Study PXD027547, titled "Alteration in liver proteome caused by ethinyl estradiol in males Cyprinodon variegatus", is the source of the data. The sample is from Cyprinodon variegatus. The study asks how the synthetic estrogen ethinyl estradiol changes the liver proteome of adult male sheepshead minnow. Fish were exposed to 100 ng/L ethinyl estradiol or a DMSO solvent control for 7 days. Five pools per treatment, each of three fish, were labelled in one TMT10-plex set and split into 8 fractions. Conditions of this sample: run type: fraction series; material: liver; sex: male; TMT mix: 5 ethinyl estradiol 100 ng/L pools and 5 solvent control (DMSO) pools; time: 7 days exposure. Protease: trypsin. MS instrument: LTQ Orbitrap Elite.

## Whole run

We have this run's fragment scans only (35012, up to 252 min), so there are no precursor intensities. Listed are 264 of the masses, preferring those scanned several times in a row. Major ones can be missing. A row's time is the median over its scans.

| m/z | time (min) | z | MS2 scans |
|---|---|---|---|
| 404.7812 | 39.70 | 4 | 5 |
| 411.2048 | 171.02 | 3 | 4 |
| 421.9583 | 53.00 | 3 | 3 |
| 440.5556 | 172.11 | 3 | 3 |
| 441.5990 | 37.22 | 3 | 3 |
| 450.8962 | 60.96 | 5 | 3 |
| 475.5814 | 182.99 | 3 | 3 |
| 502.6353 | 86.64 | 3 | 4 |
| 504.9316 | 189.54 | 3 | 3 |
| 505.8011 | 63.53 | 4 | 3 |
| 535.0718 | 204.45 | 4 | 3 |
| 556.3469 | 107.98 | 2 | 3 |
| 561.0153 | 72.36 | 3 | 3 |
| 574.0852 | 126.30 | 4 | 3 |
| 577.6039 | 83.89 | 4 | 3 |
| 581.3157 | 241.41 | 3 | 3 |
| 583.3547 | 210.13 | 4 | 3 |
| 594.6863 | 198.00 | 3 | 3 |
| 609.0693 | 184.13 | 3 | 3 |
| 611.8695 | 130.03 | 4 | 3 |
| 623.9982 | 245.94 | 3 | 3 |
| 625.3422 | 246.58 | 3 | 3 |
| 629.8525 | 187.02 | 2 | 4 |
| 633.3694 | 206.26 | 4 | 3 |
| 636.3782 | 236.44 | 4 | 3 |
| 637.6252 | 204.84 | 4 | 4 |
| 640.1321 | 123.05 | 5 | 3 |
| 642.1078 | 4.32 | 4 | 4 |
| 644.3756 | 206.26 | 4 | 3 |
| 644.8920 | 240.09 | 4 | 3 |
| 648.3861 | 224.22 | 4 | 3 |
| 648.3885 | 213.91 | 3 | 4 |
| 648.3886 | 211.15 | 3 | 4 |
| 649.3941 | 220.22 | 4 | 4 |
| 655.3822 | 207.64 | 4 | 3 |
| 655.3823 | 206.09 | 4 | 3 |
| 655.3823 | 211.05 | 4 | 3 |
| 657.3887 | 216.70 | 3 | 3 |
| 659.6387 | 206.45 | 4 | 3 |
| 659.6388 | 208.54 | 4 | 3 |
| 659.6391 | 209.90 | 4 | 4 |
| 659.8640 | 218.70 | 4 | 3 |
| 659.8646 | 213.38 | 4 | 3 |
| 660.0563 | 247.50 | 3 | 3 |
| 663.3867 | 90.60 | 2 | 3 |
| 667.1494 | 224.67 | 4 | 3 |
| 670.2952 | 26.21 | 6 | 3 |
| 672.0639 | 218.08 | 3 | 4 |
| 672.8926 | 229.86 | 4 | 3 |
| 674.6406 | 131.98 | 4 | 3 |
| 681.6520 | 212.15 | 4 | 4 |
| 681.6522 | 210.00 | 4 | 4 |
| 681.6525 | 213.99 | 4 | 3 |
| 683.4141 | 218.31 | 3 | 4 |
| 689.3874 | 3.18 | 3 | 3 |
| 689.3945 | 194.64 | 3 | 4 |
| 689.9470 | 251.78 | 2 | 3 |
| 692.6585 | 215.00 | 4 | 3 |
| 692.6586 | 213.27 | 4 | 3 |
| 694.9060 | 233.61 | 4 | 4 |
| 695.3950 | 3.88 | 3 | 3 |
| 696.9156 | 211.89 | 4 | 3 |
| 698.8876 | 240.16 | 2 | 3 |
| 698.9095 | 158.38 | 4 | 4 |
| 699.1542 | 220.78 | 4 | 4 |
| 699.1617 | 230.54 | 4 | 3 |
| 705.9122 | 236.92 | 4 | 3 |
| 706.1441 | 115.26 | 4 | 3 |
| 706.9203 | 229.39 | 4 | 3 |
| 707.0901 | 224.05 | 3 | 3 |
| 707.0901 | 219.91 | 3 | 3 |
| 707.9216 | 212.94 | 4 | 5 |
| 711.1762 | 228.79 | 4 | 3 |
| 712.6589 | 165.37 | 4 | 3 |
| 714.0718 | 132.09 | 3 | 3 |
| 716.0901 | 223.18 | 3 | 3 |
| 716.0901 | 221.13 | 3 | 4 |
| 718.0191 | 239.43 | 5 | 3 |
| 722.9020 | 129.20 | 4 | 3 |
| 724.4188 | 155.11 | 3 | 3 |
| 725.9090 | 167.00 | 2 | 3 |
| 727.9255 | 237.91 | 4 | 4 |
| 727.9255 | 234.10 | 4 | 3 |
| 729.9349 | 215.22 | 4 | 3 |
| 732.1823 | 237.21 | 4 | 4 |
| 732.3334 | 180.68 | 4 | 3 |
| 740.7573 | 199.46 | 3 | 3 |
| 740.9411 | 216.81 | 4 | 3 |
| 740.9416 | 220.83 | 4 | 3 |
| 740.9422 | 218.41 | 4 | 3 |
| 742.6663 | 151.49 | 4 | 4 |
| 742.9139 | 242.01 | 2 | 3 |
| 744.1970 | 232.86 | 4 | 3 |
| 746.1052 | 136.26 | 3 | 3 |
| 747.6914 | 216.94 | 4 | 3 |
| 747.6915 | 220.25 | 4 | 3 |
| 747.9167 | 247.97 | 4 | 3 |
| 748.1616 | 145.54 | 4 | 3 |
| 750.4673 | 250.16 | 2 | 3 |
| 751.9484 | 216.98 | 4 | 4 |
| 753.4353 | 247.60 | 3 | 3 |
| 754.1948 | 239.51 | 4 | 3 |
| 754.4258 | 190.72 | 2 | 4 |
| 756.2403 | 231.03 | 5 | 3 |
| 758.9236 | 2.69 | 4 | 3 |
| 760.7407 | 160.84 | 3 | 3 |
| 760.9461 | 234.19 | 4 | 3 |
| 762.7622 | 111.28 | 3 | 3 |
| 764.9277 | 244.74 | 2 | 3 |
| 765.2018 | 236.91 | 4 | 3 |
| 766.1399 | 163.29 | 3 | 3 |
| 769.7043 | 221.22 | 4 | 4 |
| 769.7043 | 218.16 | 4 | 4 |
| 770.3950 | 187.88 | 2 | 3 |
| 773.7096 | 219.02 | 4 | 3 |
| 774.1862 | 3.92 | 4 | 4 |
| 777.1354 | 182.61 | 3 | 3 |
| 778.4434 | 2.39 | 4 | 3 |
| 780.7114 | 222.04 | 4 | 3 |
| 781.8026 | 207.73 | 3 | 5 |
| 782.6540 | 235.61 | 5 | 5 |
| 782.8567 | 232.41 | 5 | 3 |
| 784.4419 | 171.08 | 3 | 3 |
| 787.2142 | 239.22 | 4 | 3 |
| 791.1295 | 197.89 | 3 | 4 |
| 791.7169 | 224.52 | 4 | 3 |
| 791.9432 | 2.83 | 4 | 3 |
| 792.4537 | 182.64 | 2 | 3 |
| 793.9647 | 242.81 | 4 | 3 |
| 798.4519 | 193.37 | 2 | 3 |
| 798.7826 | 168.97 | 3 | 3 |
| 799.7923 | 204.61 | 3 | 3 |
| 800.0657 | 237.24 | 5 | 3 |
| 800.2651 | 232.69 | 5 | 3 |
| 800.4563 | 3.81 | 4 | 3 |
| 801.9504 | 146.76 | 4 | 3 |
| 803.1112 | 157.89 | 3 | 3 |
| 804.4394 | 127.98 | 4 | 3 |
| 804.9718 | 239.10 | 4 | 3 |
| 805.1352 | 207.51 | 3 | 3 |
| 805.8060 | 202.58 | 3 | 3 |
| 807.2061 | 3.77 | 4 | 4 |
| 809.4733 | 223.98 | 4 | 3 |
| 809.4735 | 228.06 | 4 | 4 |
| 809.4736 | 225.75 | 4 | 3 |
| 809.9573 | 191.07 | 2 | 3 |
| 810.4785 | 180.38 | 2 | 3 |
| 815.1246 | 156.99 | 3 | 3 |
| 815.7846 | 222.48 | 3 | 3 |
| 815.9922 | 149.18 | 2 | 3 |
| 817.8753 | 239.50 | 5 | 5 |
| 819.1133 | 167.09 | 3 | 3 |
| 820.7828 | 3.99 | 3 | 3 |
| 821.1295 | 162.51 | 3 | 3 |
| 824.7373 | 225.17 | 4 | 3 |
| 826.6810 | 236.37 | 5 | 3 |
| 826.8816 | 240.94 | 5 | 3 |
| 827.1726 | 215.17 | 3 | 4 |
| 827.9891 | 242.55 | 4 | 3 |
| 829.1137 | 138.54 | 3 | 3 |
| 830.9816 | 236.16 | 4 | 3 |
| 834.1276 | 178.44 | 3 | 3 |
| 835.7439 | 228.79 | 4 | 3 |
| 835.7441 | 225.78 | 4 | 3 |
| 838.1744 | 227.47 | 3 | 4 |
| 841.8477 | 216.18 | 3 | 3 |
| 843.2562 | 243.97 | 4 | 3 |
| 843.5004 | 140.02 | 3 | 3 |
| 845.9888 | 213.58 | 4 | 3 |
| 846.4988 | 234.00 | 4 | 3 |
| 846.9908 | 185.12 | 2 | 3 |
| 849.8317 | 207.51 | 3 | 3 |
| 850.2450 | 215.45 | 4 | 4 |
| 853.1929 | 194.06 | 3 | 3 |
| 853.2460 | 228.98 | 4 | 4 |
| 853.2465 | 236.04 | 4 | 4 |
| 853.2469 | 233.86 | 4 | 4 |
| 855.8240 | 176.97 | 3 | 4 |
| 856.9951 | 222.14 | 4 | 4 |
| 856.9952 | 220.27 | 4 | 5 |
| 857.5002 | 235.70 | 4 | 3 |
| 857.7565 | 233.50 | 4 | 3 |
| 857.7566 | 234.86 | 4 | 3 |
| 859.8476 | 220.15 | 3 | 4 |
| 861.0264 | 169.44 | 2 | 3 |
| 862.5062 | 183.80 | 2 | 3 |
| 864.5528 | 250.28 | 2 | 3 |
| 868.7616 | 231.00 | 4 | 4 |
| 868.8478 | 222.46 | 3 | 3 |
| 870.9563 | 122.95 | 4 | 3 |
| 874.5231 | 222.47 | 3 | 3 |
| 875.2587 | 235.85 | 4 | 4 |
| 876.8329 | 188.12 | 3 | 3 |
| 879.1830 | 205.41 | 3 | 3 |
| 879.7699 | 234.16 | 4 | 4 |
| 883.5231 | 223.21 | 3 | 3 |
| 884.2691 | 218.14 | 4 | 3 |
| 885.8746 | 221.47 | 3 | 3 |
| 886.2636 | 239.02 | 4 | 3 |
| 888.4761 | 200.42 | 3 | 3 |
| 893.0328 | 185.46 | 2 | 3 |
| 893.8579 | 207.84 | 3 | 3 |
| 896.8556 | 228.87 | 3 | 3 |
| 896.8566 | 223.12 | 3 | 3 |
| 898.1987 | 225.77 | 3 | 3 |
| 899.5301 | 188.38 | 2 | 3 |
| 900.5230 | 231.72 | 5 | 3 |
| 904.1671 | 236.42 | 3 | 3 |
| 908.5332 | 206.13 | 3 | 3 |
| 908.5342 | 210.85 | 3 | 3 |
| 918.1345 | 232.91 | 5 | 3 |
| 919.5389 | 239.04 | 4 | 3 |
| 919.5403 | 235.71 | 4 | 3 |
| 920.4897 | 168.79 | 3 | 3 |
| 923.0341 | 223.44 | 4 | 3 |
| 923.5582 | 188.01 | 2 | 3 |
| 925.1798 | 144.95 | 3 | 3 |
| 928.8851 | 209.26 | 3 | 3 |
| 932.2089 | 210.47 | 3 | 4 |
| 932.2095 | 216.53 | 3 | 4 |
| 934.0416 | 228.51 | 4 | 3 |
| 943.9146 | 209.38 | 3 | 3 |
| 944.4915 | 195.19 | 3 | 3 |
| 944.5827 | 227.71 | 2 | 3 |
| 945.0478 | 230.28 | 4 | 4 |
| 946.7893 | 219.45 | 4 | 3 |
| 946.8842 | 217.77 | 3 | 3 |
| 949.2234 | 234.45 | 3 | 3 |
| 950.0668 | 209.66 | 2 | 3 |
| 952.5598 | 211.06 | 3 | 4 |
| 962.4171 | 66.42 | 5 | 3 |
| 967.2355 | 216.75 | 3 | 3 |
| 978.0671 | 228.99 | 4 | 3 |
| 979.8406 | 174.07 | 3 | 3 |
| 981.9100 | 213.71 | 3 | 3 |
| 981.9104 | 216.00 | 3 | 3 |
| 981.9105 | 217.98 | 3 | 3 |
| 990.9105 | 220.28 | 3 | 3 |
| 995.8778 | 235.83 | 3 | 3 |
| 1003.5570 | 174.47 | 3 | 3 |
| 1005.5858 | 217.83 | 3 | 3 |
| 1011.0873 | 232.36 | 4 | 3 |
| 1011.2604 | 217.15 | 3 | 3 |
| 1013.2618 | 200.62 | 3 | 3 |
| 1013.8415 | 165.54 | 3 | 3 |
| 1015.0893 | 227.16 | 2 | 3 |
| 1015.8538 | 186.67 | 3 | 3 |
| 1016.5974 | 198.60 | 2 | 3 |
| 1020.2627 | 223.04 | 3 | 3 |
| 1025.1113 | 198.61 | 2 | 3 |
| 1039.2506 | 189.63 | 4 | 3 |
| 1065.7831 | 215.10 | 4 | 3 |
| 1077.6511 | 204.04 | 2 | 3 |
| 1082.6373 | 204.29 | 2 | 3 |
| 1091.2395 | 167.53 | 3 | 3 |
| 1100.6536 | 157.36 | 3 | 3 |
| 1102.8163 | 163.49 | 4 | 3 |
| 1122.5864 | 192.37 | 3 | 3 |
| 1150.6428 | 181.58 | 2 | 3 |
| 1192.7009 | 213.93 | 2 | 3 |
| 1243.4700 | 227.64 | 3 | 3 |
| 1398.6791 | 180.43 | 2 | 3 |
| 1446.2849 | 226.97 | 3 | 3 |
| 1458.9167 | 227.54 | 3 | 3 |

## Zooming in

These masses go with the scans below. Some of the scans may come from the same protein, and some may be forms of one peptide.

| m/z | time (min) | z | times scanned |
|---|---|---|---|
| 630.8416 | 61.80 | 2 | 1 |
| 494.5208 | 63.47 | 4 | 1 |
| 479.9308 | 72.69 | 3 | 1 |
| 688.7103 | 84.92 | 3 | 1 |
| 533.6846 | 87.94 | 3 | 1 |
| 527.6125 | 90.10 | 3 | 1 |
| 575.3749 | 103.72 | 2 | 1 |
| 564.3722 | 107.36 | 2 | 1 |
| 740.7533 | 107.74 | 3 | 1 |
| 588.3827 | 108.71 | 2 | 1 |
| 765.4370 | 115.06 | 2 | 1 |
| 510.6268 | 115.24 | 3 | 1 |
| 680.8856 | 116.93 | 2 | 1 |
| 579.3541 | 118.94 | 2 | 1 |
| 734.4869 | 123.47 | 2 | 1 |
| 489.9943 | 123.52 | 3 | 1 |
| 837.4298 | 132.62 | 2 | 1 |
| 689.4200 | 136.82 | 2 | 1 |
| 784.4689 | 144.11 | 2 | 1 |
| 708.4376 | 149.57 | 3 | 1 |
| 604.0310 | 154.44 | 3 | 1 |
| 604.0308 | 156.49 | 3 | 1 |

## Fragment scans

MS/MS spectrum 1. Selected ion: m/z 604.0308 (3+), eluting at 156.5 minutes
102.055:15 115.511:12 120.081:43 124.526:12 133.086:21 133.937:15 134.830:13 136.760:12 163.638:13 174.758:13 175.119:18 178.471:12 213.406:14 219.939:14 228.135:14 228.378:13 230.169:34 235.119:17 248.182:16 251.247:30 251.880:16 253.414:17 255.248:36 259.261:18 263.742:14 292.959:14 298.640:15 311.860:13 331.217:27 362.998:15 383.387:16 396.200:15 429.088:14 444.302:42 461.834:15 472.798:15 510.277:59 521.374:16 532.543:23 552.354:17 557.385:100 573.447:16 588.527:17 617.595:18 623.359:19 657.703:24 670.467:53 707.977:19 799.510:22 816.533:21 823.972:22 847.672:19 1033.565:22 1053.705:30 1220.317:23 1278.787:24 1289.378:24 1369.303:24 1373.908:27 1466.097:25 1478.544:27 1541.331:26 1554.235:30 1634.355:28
Sequences that fit:
  [TMT6plex]-TLLLEQFILPHTR (0.99)
Source protein: Peroxisomal sarcosine oxidase (A0A3Q2CPC8)
Peak labels: 175.12 is y1, 510.28 is y4, 623.36 is y5, 331.22 is b1, 444.30 is b2, 557.39 is b3, 670.47 is b4, 799.51 is b5, 396.20 is y3-NH3, 102.06 is immonium E, 120.08 is immonium F, 230.17 is cleaved tag

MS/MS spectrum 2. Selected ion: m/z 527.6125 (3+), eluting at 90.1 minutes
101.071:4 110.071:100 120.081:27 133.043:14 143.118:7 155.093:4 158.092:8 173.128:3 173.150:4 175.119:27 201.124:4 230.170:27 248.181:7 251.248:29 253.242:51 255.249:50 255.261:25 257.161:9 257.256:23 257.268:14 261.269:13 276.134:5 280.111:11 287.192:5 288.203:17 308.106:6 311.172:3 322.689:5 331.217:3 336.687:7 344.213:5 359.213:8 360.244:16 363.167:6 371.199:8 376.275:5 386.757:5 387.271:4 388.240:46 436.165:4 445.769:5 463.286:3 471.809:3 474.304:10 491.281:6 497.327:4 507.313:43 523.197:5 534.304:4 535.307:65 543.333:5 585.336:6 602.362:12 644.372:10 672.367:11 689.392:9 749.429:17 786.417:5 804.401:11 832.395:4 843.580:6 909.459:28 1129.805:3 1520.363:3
Sequences that fit:
  [TMT6plex]-GTFHC[Carbamidomethyl]FQSIVR (0.99)
Source protein: Mitochondrial basic amino acids transporter (A0A3Q2D4B2)
Peak labels: 175.12 is y1, 387.27 is y3, 474.30 is y4, 602.36 is y5, 749.43 is y6, 909.46 is y7, 287.19 is b1, 388.24 is b2, 535.31 is b3, 672.37 is b4, 336.69 is b4(2+), 832.40 is b5, 158.09 is y1-NH3, 257.16 is y2-NH3, 585.34 is y5-NH3, 360.24 is a2, 507.31 is a3, 644.37 is a4, 804.40 is a5, 173.13 is int SI-CO, 201.12 is int SI, 276.13 is int FQ, 280.11 is int C[Carbamidomethyl]F-CO, 308.11 is int C[Carbamidomethyl]F, 363.17 is int FQS, 436.17 is int C[Carbamidomethyl]FQ, 523.20 is int C[Carbamidomethyl]FQS, 101.07 is immonium Q, 110.07 is immonium H, 120.08 is immonium F, 133.04 is immonium C(cam), 230.17 is cleaved tag

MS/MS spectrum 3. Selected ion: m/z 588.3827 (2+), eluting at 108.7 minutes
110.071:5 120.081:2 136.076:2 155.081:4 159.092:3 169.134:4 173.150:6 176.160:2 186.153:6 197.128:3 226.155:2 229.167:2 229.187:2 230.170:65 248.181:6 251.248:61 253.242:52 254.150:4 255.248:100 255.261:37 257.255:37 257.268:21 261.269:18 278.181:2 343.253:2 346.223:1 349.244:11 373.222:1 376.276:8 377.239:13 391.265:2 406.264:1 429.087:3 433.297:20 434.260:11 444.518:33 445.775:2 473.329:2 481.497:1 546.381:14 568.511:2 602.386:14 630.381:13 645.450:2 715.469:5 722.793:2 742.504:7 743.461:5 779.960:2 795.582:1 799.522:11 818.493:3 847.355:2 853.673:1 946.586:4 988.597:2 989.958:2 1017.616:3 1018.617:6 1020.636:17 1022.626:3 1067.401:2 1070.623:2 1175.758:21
Sequences that fit:
  [TMT6plex]-FGPVIGK[TMT6plex] (0.99)
Source protein: Peroxisomal sarcosine oxidase (A0A3Q2CPC8)
Peak labels: 376.28 is y1, 433.30 is y2, 546.38 is y3, 645.45 is y4, 742.50 is y5, 799.52 is y6, 377.24 is b1, 434.26 is b2, 630.38 is b4, 743.46 is b5, 349.24 is a1, 406.26 is a2, 602.39 is a4, 715.47 is a5, 1175.76 is parent, 120.08 is immonium F, 230.17 is cleaved tag

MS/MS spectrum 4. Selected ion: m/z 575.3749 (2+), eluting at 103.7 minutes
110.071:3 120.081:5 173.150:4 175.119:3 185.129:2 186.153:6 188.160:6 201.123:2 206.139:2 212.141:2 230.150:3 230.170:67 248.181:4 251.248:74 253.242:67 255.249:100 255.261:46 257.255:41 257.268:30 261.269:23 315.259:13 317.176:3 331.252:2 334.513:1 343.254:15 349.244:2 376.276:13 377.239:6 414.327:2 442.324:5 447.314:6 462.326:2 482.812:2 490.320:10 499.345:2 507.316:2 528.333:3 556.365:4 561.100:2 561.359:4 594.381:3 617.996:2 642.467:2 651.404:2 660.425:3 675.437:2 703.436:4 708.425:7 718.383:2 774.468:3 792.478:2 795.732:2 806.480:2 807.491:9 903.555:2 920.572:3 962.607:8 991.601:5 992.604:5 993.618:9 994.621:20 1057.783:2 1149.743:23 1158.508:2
Sequences that fit:
  [TMT6plex]-LVGGFAK[TMT6plex] (0.90)
Source protein: Geranylgeranyl transferase type-1 subunit beta (A0A3Q2CHU8)
Peak labels: 376.28 is y1, 447.31 is y2, 594.38 is y3, 651.40 is y4, 708.43 is y5, 807.49 is y6, 343.25 is b1, 442.32 is b2, 499.35 is b3, 556.37 is b4, 703.44 is b5, 774.47 is b6, 315.26 is a1, 414.33 is a2, 675.44 is a5, 1149.74 is parent, 120.08 is immonium F, 230.17 is cleaved tag

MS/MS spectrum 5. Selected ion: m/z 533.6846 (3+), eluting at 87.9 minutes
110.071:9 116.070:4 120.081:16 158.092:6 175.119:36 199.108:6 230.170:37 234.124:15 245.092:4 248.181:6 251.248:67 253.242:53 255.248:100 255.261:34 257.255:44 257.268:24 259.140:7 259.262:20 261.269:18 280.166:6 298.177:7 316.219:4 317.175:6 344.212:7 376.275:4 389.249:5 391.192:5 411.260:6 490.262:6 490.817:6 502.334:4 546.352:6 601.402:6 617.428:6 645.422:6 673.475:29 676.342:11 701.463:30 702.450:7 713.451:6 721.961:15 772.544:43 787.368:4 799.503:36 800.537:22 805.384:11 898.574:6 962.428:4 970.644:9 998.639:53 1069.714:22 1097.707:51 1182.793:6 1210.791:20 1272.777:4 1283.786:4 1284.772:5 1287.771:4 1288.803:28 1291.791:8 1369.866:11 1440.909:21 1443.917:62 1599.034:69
Sequences that fit:
  [TMT6plex]-NK[TMT6plex]VPTVILTR (0.99)
Source protein: Peroxisomal sarcosine oxidase (A0A3Q2CPC8)
Peak labels: 175.12 is y1, 389.25 is y3, 502.33 is y4, 601.40 is y5, 702.45 is y6, 799.50 is y7, 898.57 is y8, 344.21 is b1, 800.54 is b3, 998.64 is b5, 1097.71 is b6, 1210.79 is b7, 158.09 is y1-NH3, 259.14 is y2-NH3, 490.82 is b5-H2O(2+), 316.22 is a1, 673.48 is a2, 772.54 is a3, 970.64 is a5, 1069.71 is a6, 1182.79 is a7, 1599.03 is parent, 280.17 is int VPT-H2O, 298.18 is int VPT, 411.26 is int PTVI, 230.17 is cleaved tag

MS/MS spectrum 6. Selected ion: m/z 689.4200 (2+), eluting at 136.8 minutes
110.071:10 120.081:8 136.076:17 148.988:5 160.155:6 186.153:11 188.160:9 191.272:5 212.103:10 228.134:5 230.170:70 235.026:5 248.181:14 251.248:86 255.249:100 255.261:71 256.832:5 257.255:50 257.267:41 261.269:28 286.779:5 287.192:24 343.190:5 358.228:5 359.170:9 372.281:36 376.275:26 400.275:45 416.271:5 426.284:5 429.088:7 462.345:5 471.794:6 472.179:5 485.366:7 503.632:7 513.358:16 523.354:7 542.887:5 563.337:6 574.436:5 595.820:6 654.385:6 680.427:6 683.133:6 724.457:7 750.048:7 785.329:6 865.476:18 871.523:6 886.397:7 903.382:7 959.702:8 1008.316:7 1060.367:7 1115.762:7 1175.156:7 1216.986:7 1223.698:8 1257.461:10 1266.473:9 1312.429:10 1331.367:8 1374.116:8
Sequences that fit:
  [TMT6plex]-GILPNFMK[TMT6plex] (0.98)
Source protein: Calcium-binding mitochondrial carrier protein SCaMC-1-like (A0A3Q2CGJ8)
Peak labels: 376.28 is y1, 654.39 is y3, 865.48 is y5, 287.19 is b1, 400.28 is b2, 513.36 is b3, 724.46 is b5, 871.52 is b6, 372.28 is a2, 485.37 is a3, 359.17 is int PNF, 120.08 is immonium F, 230.17 is cleaved tag

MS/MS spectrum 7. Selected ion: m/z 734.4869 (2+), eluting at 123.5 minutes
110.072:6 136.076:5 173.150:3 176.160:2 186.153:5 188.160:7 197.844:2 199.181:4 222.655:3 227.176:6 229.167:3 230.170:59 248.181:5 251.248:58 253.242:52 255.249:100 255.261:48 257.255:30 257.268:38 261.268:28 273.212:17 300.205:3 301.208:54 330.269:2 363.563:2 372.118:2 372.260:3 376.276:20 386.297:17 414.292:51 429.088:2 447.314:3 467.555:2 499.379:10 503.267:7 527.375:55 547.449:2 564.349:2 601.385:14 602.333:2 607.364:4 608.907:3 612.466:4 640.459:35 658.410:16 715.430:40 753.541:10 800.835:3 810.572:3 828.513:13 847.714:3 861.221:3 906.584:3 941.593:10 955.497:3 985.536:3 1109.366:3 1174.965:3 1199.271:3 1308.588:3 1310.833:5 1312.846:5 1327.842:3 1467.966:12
Sequences that fit:
  [TMT6plex]-AIILIGGPQK[TMT6plex] (0.99)
Source protein: GDP-mannose pyrophosphorylase Aa (A0A3Q2FJ86)
Peak labels: 376.28 is y1, 601.39 is y3, 658.41 is y4, 715.43 is y5, 828.51 is y6, 941.59 is y7, 301.21 is b1, 414.29 is b2, 527.38 is b3, 640.46 is b4, 753.54 is b5, 810.57 is b6, 273.21 is a1, 386.30 is a2, 499.38 is a3, 612.47 is a4, 1467.97 is parent, 230.17 is cleaved tag

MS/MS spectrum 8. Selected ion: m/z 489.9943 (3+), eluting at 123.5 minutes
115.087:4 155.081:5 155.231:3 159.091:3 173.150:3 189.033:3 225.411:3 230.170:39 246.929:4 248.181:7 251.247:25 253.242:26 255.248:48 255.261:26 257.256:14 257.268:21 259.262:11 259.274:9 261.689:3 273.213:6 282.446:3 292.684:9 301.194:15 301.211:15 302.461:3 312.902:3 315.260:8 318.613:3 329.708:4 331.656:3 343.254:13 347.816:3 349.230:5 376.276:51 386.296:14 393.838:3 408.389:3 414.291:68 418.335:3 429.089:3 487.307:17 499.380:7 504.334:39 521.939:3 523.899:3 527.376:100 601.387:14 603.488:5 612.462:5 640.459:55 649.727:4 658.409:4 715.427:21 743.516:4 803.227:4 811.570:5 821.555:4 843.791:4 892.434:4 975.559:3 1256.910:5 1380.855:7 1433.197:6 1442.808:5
Same neutral mass as scan 7, in a different charge state and at about the same time. Shared peaks include that scan's b1, b2, b3, b4, y1, y3, y4 and y5.
Sequences that fit:
  [TMT6plex]-AIILIGGPQK[TMT6plex] (0.99)
Source protein: GDP-mannose pyrophosphorylase Aa (A0A3Q2FJ86)
Peak labels: 376.28 is y1, 504.33 is y2, 601.39 is y3, 301.19 is y3(2+), 658.41 is y4, 329.71 is y4(2+), 715.43 is y5, 301.21 is b1, 414.29 is b2, 527.38 is b3, 640.46 is b4, 487.31 is y2-NH3, 292.68 is y3-NH3(2+), 273.21 is a1, 386.30 is a2, 499.38 is a3, 612.46 is a4, 155.08 is int GP, 230.17 is cleaved tag

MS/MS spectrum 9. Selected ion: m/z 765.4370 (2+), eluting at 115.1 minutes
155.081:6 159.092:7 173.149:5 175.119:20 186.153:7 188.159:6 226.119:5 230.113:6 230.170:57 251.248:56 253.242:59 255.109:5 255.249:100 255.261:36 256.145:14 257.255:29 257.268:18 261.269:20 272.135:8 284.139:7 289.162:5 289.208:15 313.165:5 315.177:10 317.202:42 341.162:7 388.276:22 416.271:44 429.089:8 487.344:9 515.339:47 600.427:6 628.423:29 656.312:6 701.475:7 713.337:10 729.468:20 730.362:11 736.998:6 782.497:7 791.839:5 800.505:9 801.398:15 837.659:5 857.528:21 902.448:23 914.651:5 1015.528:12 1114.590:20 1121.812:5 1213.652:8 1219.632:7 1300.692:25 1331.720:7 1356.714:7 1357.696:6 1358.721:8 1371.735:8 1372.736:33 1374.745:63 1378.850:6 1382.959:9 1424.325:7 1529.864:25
Sequences that fit:
  [TMT6plex]-SVVITAGPWTNR (0.99)
Source protein: Peroxisomal sarcosine oxidase (A0A3Q2CPC8)
Peak labels: 175.12 is y1, 289.16 is y2, 730.36 is y6, 801.40 is y7, 902.45 is y8, 1015.53 is y9, 1114.59 is y10, 1213.65 is y11, 317.20 is b1, 416.27 is b2, 515.34 is b3, 628.42 is b4, 729.47 is b5, 800.51 is b6, 857.53 is b7, 272.14 is y2-NH3, 656.31 is y5-NH3, 713.34 is y6-NH3, 782.50 is b6-H2O, 289.21 is a1, 388.28 is a2, 487.34 is a3, 600.43 is a4, 701.48 is a5, 1529.86 is parent, 226.12 is int AGP, 230.11 is int TAG, 341.16 is int GPW, 159.09 is immonium W, 230.17 is cleaved tag

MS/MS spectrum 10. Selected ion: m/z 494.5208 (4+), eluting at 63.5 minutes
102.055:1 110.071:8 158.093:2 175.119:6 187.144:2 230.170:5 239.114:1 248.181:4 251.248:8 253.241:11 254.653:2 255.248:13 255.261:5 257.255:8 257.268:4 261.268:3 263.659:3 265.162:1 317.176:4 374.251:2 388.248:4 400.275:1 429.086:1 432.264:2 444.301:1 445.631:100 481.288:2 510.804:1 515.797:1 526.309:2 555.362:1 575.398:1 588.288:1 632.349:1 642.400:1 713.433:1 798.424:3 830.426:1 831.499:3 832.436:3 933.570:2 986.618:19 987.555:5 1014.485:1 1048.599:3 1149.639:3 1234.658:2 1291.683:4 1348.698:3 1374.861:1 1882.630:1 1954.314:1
Sequences that fit:
  [TMT6plex]-K[TMT6plex]GMWSEGGGTHTIR (0.99)
Source protein: Staphylococcal nuclease domain-containing protein (A0A3Q2CS05)
Peak labels: 175.12 is y1, 526.31 is y4, 263.66 is y4(2+), 798.42 is y8, 1014.49 is y10, 388.25 is b3(2+), 481.29 is b4(2+), 1048.60 is b5, 1234.66 is b7, 1291.68 is b8, 1348.70 is b9, 158.09 is y1-NH3, 254.65 is y4-H2O(2+), 515.80 is b5-H2O(2+), 102.06 is immonium E, 110.07 is immonium H, 230.17 is cleaved tag

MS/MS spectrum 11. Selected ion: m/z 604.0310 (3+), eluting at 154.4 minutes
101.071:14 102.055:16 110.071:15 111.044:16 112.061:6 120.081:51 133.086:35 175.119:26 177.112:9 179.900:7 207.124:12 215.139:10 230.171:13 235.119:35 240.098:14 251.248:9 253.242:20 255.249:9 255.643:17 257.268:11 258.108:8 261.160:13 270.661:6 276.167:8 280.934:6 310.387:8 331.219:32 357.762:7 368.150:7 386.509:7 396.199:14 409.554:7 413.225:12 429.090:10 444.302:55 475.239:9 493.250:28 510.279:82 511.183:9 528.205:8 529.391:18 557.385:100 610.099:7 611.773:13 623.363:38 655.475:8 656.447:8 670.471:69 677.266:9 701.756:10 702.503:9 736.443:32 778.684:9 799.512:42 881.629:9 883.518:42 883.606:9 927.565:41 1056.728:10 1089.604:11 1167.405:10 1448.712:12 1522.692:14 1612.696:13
Same precursor as scan 1, but 2 min earlier. Shared peaks include that scan's b1, b2, b3, b4, b5, y1, y4 and y5.
Sequences that fit:
  [TMT6plex]-TLLLEQFILPHTR (0.99)
Source protein: Peroxisomal sarcosine oxidase (A0A3Q2CPC8)
Peak labels: 175.12 is y1, 276.17 is y2, 413.23 is y3, 510.28 is y4, 255.64 is y4(2+), 623.36 is y5, 736.44 is y6, 883.52 is y7, 331.22 is b1, 444.30 is b2, 557.39 is b3, 670.47 is b4, 799.51 is b5, 927.57 is b6, 396.20 is y3-NH3, 493.25 is y4-NH3, 529.39 is a3, 207.12 is int PH-CO, 235.12 is int PH, 240.10 is int EQ-H2O, 258.11 is int EQ, 261.16 is int FI, 101.07 is immonium Q, 102.06 is immonium E, 110.07 is immonium H, 120.08 is immonium F, 230.17 is cleaved tag

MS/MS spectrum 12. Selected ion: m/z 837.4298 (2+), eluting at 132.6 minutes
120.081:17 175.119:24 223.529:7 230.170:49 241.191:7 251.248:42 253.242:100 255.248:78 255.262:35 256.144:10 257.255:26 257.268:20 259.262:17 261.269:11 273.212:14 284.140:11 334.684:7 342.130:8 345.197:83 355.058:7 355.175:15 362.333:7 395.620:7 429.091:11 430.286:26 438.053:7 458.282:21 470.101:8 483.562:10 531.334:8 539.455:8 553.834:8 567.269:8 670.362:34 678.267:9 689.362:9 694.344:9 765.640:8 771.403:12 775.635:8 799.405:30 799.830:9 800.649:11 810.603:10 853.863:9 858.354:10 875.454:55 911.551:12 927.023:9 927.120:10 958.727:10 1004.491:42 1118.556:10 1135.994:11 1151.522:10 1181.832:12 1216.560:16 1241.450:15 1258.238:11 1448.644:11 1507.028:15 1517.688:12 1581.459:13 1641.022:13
Sequences that fit:
  [TMT6plex]-DIPDEPWAFQAR (0.90)
Source protein: Staphylococcal nuclease domain-containing protein (A0A3Q2CS05)
Peak labels: 175.12 is y1, 875.45 is y7, 1004.49 is y8, 345.20 is b1, 458.28 is b2, 670.36 is b4, 799.41 is b5, 430.29 is a2, 342.13 is int PDE, 355.18 is int PWA, 120.08 is immonium F, 230.17 is cleaved tag

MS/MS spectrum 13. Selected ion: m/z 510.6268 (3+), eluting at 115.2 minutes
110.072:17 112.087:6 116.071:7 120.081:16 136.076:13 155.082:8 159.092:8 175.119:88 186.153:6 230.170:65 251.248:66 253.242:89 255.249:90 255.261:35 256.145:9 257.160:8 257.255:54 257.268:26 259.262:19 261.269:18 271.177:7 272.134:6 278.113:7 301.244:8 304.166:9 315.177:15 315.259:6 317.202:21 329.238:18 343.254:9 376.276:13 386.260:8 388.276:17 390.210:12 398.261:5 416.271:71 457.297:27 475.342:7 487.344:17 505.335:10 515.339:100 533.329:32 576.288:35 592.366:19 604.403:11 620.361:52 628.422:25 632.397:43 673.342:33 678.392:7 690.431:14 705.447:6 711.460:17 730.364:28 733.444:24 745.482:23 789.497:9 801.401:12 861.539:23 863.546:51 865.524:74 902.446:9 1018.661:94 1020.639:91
The same neutral mass as scan 9, at another charge and at about the same time. Recurring here: that scan's b1, b2, b3, b4, y1, y6, y7 and y8.
Sequences that fit:
  [TMT6plex]-SVVITAGPWTNR (0.99)
Source protein: Peroxisomal sarcosine oxidase (A0A3Q2CPC8)
Peak labels: 175.12 is y1, 390.21 is y3, 576.29 is y4, 673.34 is y5, 730.36 is y6, 801.40 is y7, 902.45 is y8, 317.20 is b1, 416.27 is b2, 515.34 is b3, 628.42 is b4, 272.13 is y2-NH3, 398.26 is b2-H2O, 711.46 is b5-H2O, 388.28 is a2, 487.34 is a3, 112.09 is immonium R-NH3, 159.09 is immonium W, 230.17 is cleaved tag

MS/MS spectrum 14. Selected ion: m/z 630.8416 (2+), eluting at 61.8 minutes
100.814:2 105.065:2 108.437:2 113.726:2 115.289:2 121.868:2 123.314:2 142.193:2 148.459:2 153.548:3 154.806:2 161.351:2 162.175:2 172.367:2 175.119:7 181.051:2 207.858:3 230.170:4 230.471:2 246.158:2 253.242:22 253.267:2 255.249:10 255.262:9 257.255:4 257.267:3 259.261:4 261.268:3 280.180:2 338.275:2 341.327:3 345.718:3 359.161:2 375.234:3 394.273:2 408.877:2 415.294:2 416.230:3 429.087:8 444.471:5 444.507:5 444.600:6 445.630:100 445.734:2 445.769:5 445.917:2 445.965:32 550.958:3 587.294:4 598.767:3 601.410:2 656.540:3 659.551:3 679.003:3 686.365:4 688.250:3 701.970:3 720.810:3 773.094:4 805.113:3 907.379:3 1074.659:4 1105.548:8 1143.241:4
Sequences that fit:
  [TMT6plex]-GEGNVAESIR (0.90)
Source protein: UDP-glucose 4-epimerase (A0A3Q2FNY4)
Peak labels: 175.12 is y1, 375.23 is y3, 416.23 is b2, 587.29 is b4, 686.37 is b5, 230.17 is cleaved tag

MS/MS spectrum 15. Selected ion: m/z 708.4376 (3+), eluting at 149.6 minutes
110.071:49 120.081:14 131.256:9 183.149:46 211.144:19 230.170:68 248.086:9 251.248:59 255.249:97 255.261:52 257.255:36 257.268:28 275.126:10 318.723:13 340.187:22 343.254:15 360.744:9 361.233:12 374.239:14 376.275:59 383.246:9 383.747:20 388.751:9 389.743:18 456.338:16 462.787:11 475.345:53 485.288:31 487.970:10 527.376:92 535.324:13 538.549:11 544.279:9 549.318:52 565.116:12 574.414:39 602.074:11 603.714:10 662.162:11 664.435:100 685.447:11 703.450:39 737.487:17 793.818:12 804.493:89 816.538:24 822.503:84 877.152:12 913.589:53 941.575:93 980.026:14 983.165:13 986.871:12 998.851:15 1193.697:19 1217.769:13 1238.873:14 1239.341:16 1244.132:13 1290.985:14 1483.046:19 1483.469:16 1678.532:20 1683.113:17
Sequences that fit:
  [TMT6plex]-LLAHTGFQLPLEVVK[TMT6plex] (0.99)
Source protein: Peroxisomal sarcosine oxidase (A0A3Q2CPC8)
Peak labels: 376.28 is y1, 475.35 is y2, 574.41 is y3, 703.45 is y4, 816.54 is y5, 913.59 is y6, 343.25 is b1, 456.34 is b2, 527.38 is b3, 664.44 is b4, 383.25 is b5(2+), 822.50 is b6, 485.29 is b7(2+), 549.32 is b8(2+), 685.45 is y4-H2O, 374.24 is b5-H2O(2+), 804.49 is b6-H2O, 1193.70 is b9-NH3, 183.15 is int LP-CO, 211.14 is int LP, 340.19 is int PLE, 110.07 is immonium H, 120.08 is immonium F, 230.17 is cleaved tag

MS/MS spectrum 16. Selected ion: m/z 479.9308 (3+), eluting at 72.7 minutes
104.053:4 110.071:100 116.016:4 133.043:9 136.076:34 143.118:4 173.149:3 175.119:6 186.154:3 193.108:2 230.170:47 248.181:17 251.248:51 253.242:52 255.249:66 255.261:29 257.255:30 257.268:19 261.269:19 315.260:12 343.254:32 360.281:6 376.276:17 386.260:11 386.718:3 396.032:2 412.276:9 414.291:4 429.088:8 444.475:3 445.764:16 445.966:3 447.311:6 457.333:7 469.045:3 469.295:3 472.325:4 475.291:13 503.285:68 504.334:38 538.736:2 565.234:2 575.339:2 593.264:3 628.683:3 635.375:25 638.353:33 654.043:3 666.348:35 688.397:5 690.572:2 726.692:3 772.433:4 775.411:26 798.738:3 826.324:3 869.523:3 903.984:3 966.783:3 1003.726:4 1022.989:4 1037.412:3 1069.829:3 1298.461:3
Sequences that fit:
  [TMT6plex]-IC[Carbamidomethyl]YHMGAK[TMT6plex] (0.99)
Source protein: Peroxisomal sarcosine oxidase (A0A3Q2CPC8)
Peak labels: 376.28 is y1, 447.31 is y2, 504.33 is y3, 635.38 is y4, 772.43 is y5, 386.72 is y5(2+), 343.25 is b1, 503.29 is b2, 666.35 is b3, 315.26 is a1, 475.29 is a2, 638.35 is a3, 104.05 is immonium M, 110.07 is immonium H, 133.04 is immonium C(cam), 136.08 is immonium Y, 230.17 is cleaved tag

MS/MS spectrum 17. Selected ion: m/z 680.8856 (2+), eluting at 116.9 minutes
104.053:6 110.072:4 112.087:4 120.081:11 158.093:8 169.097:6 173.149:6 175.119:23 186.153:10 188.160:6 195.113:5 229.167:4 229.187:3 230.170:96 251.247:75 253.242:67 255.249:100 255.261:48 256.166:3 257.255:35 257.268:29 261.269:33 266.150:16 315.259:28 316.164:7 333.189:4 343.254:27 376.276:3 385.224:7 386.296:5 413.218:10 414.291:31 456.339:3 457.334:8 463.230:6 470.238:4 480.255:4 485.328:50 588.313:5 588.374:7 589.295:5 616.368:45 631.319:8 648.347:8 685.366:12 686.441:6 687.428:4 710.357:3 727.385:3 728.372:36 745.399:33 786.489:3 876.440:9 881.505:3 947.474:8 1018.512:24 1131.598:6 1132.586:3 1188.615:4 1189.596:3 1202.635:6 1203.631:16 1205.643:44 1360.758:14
Sequences that fit:
  [TMT6plex]-LAAMPPAFGTR (0.99)
Source protein: Staphylococcal nuclease domain-containing protein (A0A3Q2CS05)
Peak labels: 175.12 is y1, 333.19 is y3, 480.26 is y4, 648.35 is y6, 745.40 is y7, 876.44 is y8, 947.47 is y9, 1018.51 is y10, 343.25 is b1, 414.29 is b2, 485.33 is b3, 616.37 is b4, 881.51 is b7, 158.09 is y1-NH3, 316.16 is y3-NH3, 463.23 is y4-NH3, 631.32 is y6-NH3, 727.39 is y7-H2O, 728.37 is y7-NH3, 315.26 is a1, 386.30 is a2, 457.33 is a3, 588.37 is a4, 1360.76 is parent, 266.15 is int PPA, 413.22 is int PPAF, 470.24 is int PPAFG, 104.05 is immonium M, 112.09 is immonium R-NH3, 120.08 is immonium F, 230.17 is cleaved tag

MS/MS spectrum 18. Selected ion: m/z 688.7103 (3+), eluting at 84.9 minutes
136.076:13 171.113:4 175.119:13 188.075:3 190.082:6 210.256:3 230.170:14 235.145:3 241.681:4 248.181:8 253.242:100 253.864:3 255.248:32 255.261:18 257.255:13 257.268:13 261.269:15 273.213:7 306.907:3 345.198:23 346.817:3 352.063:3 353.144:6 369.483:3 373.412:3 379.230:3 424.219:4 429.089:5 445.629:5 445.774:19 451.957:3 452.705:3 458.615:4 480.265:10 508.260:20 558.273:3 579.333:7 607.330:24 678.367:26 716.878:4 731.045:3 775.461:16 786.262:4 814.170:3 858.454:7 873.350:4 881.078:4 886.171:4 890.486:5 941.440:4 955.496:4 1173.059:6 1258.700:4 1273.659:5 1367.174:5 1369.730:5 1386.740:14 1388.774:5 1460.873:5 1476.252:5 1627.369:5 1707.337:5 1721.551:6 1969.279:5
Sequences that fit:
  [TMT6plex]-DYVAPTANLDQK[TMT6plex]DR (0.99)
Source protein: Staphylococcal nuclease domain-containing protein (A0A3Q2CS05)
Peak labels: 175.12 is y1, 775.46 is y4, 890.49 is y5, 345.20 is b1, 508.26 is b2, 607.33 is b3, 678.37 is b4, 379.23 is y4-H2O(2+), 1369.73 is y10-NH3, 858.45 is b6-H2O, 480.27 is a2, 579.33 is a3, 136.08 is immonium Y, 230.17 is cleaved tag

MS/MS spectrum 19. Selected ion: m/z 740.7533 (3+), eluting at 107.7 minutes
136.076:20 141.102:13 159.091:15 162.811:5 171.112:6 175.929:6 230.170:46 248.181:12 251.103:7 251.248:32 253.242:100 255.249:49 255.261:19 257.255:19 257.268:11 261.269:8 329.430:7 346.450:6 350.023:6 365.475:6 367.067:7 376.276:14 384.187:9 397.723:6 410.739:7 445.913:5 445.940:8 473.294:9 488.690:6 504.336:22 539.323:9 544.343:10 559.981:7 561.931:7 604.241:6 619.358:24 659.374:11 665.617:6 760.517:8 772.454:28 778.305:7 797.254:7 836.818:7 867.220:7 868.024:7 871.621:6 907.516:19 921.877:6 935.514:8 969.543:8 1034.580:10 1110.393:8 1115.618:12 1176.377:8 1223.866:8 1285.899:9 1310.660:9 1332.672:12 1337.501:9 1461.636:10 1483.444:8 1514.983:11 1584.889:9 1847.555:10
Sequences that fit:
  IWK[TMT6plex]DYVAPTANLDQK[TMT6plex] (0.99)
Source protein: Staphylococcal nuclease domain-containing protein (A0A3Q2CS05)
Peak labels: 376.28 is y1, 504.34 is y2, 619.36 is y3, 1115.62 is y8, 772.45 is b4, 935.51 is b5, 1034.58 is b6, 907.52 is a5, 136.08 is immonium Y, 159.09 is immonium W, 230.17 is cleaved tag

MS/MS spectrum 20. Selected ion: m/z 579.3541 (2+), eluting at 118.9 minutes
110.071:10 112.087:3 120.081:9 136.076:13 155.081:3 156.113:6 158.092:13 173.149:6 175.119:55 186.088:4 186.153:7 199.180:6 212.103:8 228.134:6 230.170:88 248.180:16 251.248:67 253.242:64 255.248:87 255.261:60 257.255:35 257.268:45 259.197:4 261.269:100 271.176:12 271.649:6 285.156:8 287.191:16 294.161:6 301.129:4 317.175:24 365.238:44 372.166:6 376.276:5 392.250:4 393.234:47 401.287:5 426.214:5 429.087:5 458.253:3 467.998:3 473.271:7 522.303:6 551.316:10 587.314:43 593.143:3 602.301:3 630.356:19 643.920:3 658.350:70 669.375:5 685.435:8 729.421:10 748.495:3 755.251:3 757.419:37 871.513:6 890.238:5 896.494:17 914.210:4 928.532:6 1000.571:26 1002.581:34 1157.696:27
Sequences that fit:
  [TMT6plex]-GWNAVLLR (0.99)
Source protein: UDP-glucose 4-epimerase (A0A3Q2FNY4)
Peak labels: 175.12 is y1, 401.29 is y3, 685.44 is y6, 871.51 is y7, 287.19 is b1, 473.27 is b2, 587.31 is b3, 658.35 is b4, 757.42 is b5, 158.09 is y1-NH3, 271.18 is y2-NH3, 259.20 is a1, 630.36 is a4, 729.42 is a5, 1157.70 is parent, 285.16 is int NAV, 372.17 is int WNA, 112.09 is immonium R-NH3, 230.17 is cleaved tag

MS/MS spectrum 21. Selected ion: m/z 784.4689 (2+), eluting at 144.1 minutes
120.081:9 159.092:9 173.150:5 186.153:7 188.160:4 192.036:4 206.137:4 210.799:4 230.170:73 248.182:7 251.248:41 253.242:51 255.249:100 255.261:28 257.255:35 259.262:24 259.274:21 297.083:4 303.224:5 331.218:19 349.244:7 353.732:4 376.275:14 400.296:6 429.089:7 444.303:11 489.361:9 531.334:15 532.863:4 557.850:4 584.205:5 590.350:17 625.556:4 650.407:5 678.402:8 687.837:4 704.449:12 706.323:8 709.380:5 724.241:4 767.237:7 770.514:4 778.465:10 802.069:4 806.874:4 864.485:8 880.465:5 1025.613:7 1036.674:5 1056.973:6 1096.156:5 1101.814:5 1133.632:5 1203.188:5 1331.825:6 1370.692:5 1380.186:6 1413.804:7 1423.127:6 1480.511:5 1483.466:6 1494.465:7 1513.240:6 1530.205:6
Sequences that fit:
  [TMT6plex]-TLSFWSQIK[TMT6plex] (0.99)
Source protein: GDP-mannose pyrophosphorylase Aa (A0A3Q2FJ86)
Peak labels: 376.28 is y1, 489.36 is y2, 704.45 is y4, 331.22 is b1, 444.30 is b2, 531.33 is b3, 678.40 is b4, 864.49 is b5, 303.22 is a1, 650.41 is a4, 120.08 is immonium F, 159.09 is immonium W, 230.17 is cleaved tag

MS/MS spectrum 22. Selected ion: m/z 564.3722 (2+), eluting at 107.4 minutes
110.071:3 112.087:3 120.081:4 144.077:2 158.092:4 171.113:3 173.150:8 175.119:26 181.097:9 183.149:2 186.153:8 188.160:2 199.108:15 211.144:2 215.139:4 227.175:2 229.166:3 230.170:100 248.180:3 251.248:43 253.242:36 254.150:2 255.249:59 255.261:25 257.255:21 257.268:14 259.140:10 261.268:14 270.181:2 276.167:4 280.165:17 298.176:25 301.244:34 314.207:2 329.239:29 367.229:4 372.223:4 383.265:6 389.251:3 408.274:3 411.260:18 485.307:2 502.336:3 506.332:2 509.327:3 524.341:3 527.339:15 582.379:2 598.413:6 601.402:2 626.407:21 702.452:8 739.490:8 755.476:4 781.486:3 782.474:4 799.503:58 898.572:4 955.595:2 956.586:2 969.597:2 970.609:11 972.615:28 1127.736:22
Compared with scan 5, the neutral mass is about 471.30 Da lighter. Recurring here: scan 5's y1, y3, y4, y5, y6 and y7. Moved by the same mass: scan 5's b3 to 329.24 (b1 here), b5 to 527.34 (b3 here), b6 to 626.41 (b4 here), b7 to 739.49 (b5 here).
Sequences that fit:
  [TMT6plex]-VPTVILTR (0.99)
Source protein: Peroxisomal sarcosine oxidase (A0A3Q2CPC8)
Peak labels: 175.12 is y1, 276.17 is y2, 389.25 is y3, 502.34 is y4, 601.40 is y5, 702.45 is y6, 799.50 is y7, 329.24 is b1, 527.34 is b3, 626.41 is b4, 739.49 is b5, 158.09 is y1-NH3, 259.14 is y2-NH3, 372.22 is y3-NH3, 485.31 is y4-NH3, 781.49 is y7-H2O, 782.47 is y7-NH3, 509.33 is b3-H2O, 301.24 is a1, 598.41 is a4, 1127.74 is parent, 280.17 is int PTV-H2O, 298.18 is int PTV, 314.21 is int TVI, 411.26 is int PTVI, 524.34 is int PTVIL, 112.09 is immonium R-NH3, 230.17 is cleaved tag

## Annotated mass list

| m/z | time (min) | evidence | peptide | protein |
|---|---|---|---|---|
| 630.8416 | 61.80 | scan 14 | [TMT6plex]-GEGNVAESIR | UDP-glucose 4-epimerase (A0A3Q2FNY4) |
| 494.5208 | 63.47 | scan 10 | [TMT6plex]-K[TMT6plex]GMWSEGGGTHTIR | Staphylococcal nuclease domain-containing protein (A0A3Q2CS05) |
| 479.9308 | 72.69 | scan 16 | [TMT6plex]-IC[Carbamidomethyl]YHMGAK[TMT6plex] | Peroxisomal sarcosine oxidase (A0A3Q2CPC8) |
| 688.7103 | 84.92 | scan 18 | [TMT6plex]-DYVAPTANLDQK[TMT6plex]DR | Staphylococcal nuclease domain-containing protein (A0A3Q2CS05) |
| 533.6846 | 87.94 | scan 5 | [TMT6plex]-NK[TMT6plex]VPTVILTR | Peroxisomal sarcosine oxidase (A0A3Q2CPC8) |
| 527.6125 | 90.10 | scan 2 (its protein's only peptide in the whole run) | [TMT6plex]-GTFHC[Carbamidomethyl]FQSIVR | Mitochondrial basic amino acids transporter (A0A3Q2D4B2) (rests on one peptide) |
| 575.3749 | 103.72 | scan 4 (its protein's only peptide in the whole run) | [TMT6plex]-LVGGFAK[TMT6plex] | Geranylgeranyl transferase type-1 subunit beta (A0A3Q2CHU8) (rests on one peptide) |
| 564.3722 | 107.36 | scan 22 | [TMT6plex]-VPTVILTR | Peroxisomal sarcosine oxidase (A0A3Q2CPC8) |
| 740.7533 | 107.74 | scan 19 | IWK[TMT6plex]DYVAPTANLDQK[TMT6plex] | Staphylococcal nuclease domain-containing protein (A0A3Q2CS05) |
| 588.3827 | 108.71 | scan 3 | [TMT6plex]-FGPVIGK[TMT6plex] | Peroxisomal sarcosine oxidase (A0A3Q2CPC8) |
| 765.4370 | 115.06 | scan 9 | [TMT6plex]-SVVITAGPWTNR | Peroxisomal sarcosine oxidase (A0A3Q2CPC8) |
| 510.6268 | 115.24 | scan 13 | [TMT6plex]-SVVITAGPWTNR | Peroxisomal sarcosine oxidase (A0A3Q2CPC8) |
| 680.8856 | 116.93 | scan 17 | [TMT6plex]-LAAMPPAFGTR | Staphylococcal nuclease domain-containing protein (A0A3Q2CS05) |
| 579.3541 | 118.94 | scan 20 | [TMT6plex]-GWNAVLLR | UDP-glucose 4-epimerase (A0A3Q2FNY4) |
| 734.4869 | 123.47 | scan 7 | [TMT6plex]-AIILIGGPQK[TMT6plex] | GDP-mannose pyrophosphorylase Aa (A0A3Q2FJ86) |
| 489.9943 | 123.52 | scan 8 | [TMT6plex]-AIILIGGPQK[TMT6plex] | GDP-mannose pyrophosphorylase Aa (A0A3Q2FJ86) |
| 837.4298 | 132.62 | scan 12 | [TMT6plex]-DIPDEPWAFQAR | Staphylococcal nuclease domain-containing protein (A0A3Q2CS05) |
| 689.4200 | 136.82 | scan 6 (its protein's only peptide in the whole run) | [TMT6plex]-GILPNFMK[TMT6plex] | Calcium-binding mitochondrial carrier protein SCaMC-1-like (A0A3Q2CGJ8) (rests on one peptide) |
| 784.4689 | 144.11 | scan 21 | [TMT6plex]-TLSFWSQIK[TMT6plex] | GDP-mannose pyrophosphorylase Aa (A0A3Q2FJ86) |
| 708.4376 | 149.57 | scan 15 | [TMT6plex]-LLAHTGFQLPLEVVK[TMT6plex] | Peroxisomal sarcosine oxidase (A0A3Q2CPC8) |
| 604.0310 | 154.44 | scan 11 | [TMT6plex]-TLLLEQFILPHTR | Peroxisomal sarcosine oxidase (A0A3Q2CPC8) |
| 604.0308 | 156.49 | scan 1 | [TMT6plex]-TLLLEQFILPHTR | Peroxisomal sarcosine oxidase (A0A3Q2CPC8) |

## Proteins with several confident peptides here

- Scans 1, 3, 5, 9, 11, 13, 15, 16 and 22: 7 peptides of Peroxisomal sarcosine oxidase (A0A3Q2CPC8). These scans cover residues 32-44, 112-121, 196-222, 271-278 and 351-357 of its 388 residues.
- Scans 7, 8 and 21: 2 peptides of GDP-mannose pyrophosphorylase Aa (A0A3Q2FJ86). These scans cover residues 4-13 and 243-251 of its 422 residues.
- Scans 10, 12, 17, 18 and 19: 5 peptides of Staphylococcal nuclease domain-containing protein (A0A3Q2CS05). These scans cover residues 71-82, 161-174, 325-341 and 778-788 of its 911 residues.
- Scans 14 and 20: 2 peptides of UDP-glucose 4-epimerase (A0A3Q2FNY4). These scans cover residues 41-50 and 177-184 of its 350 residues.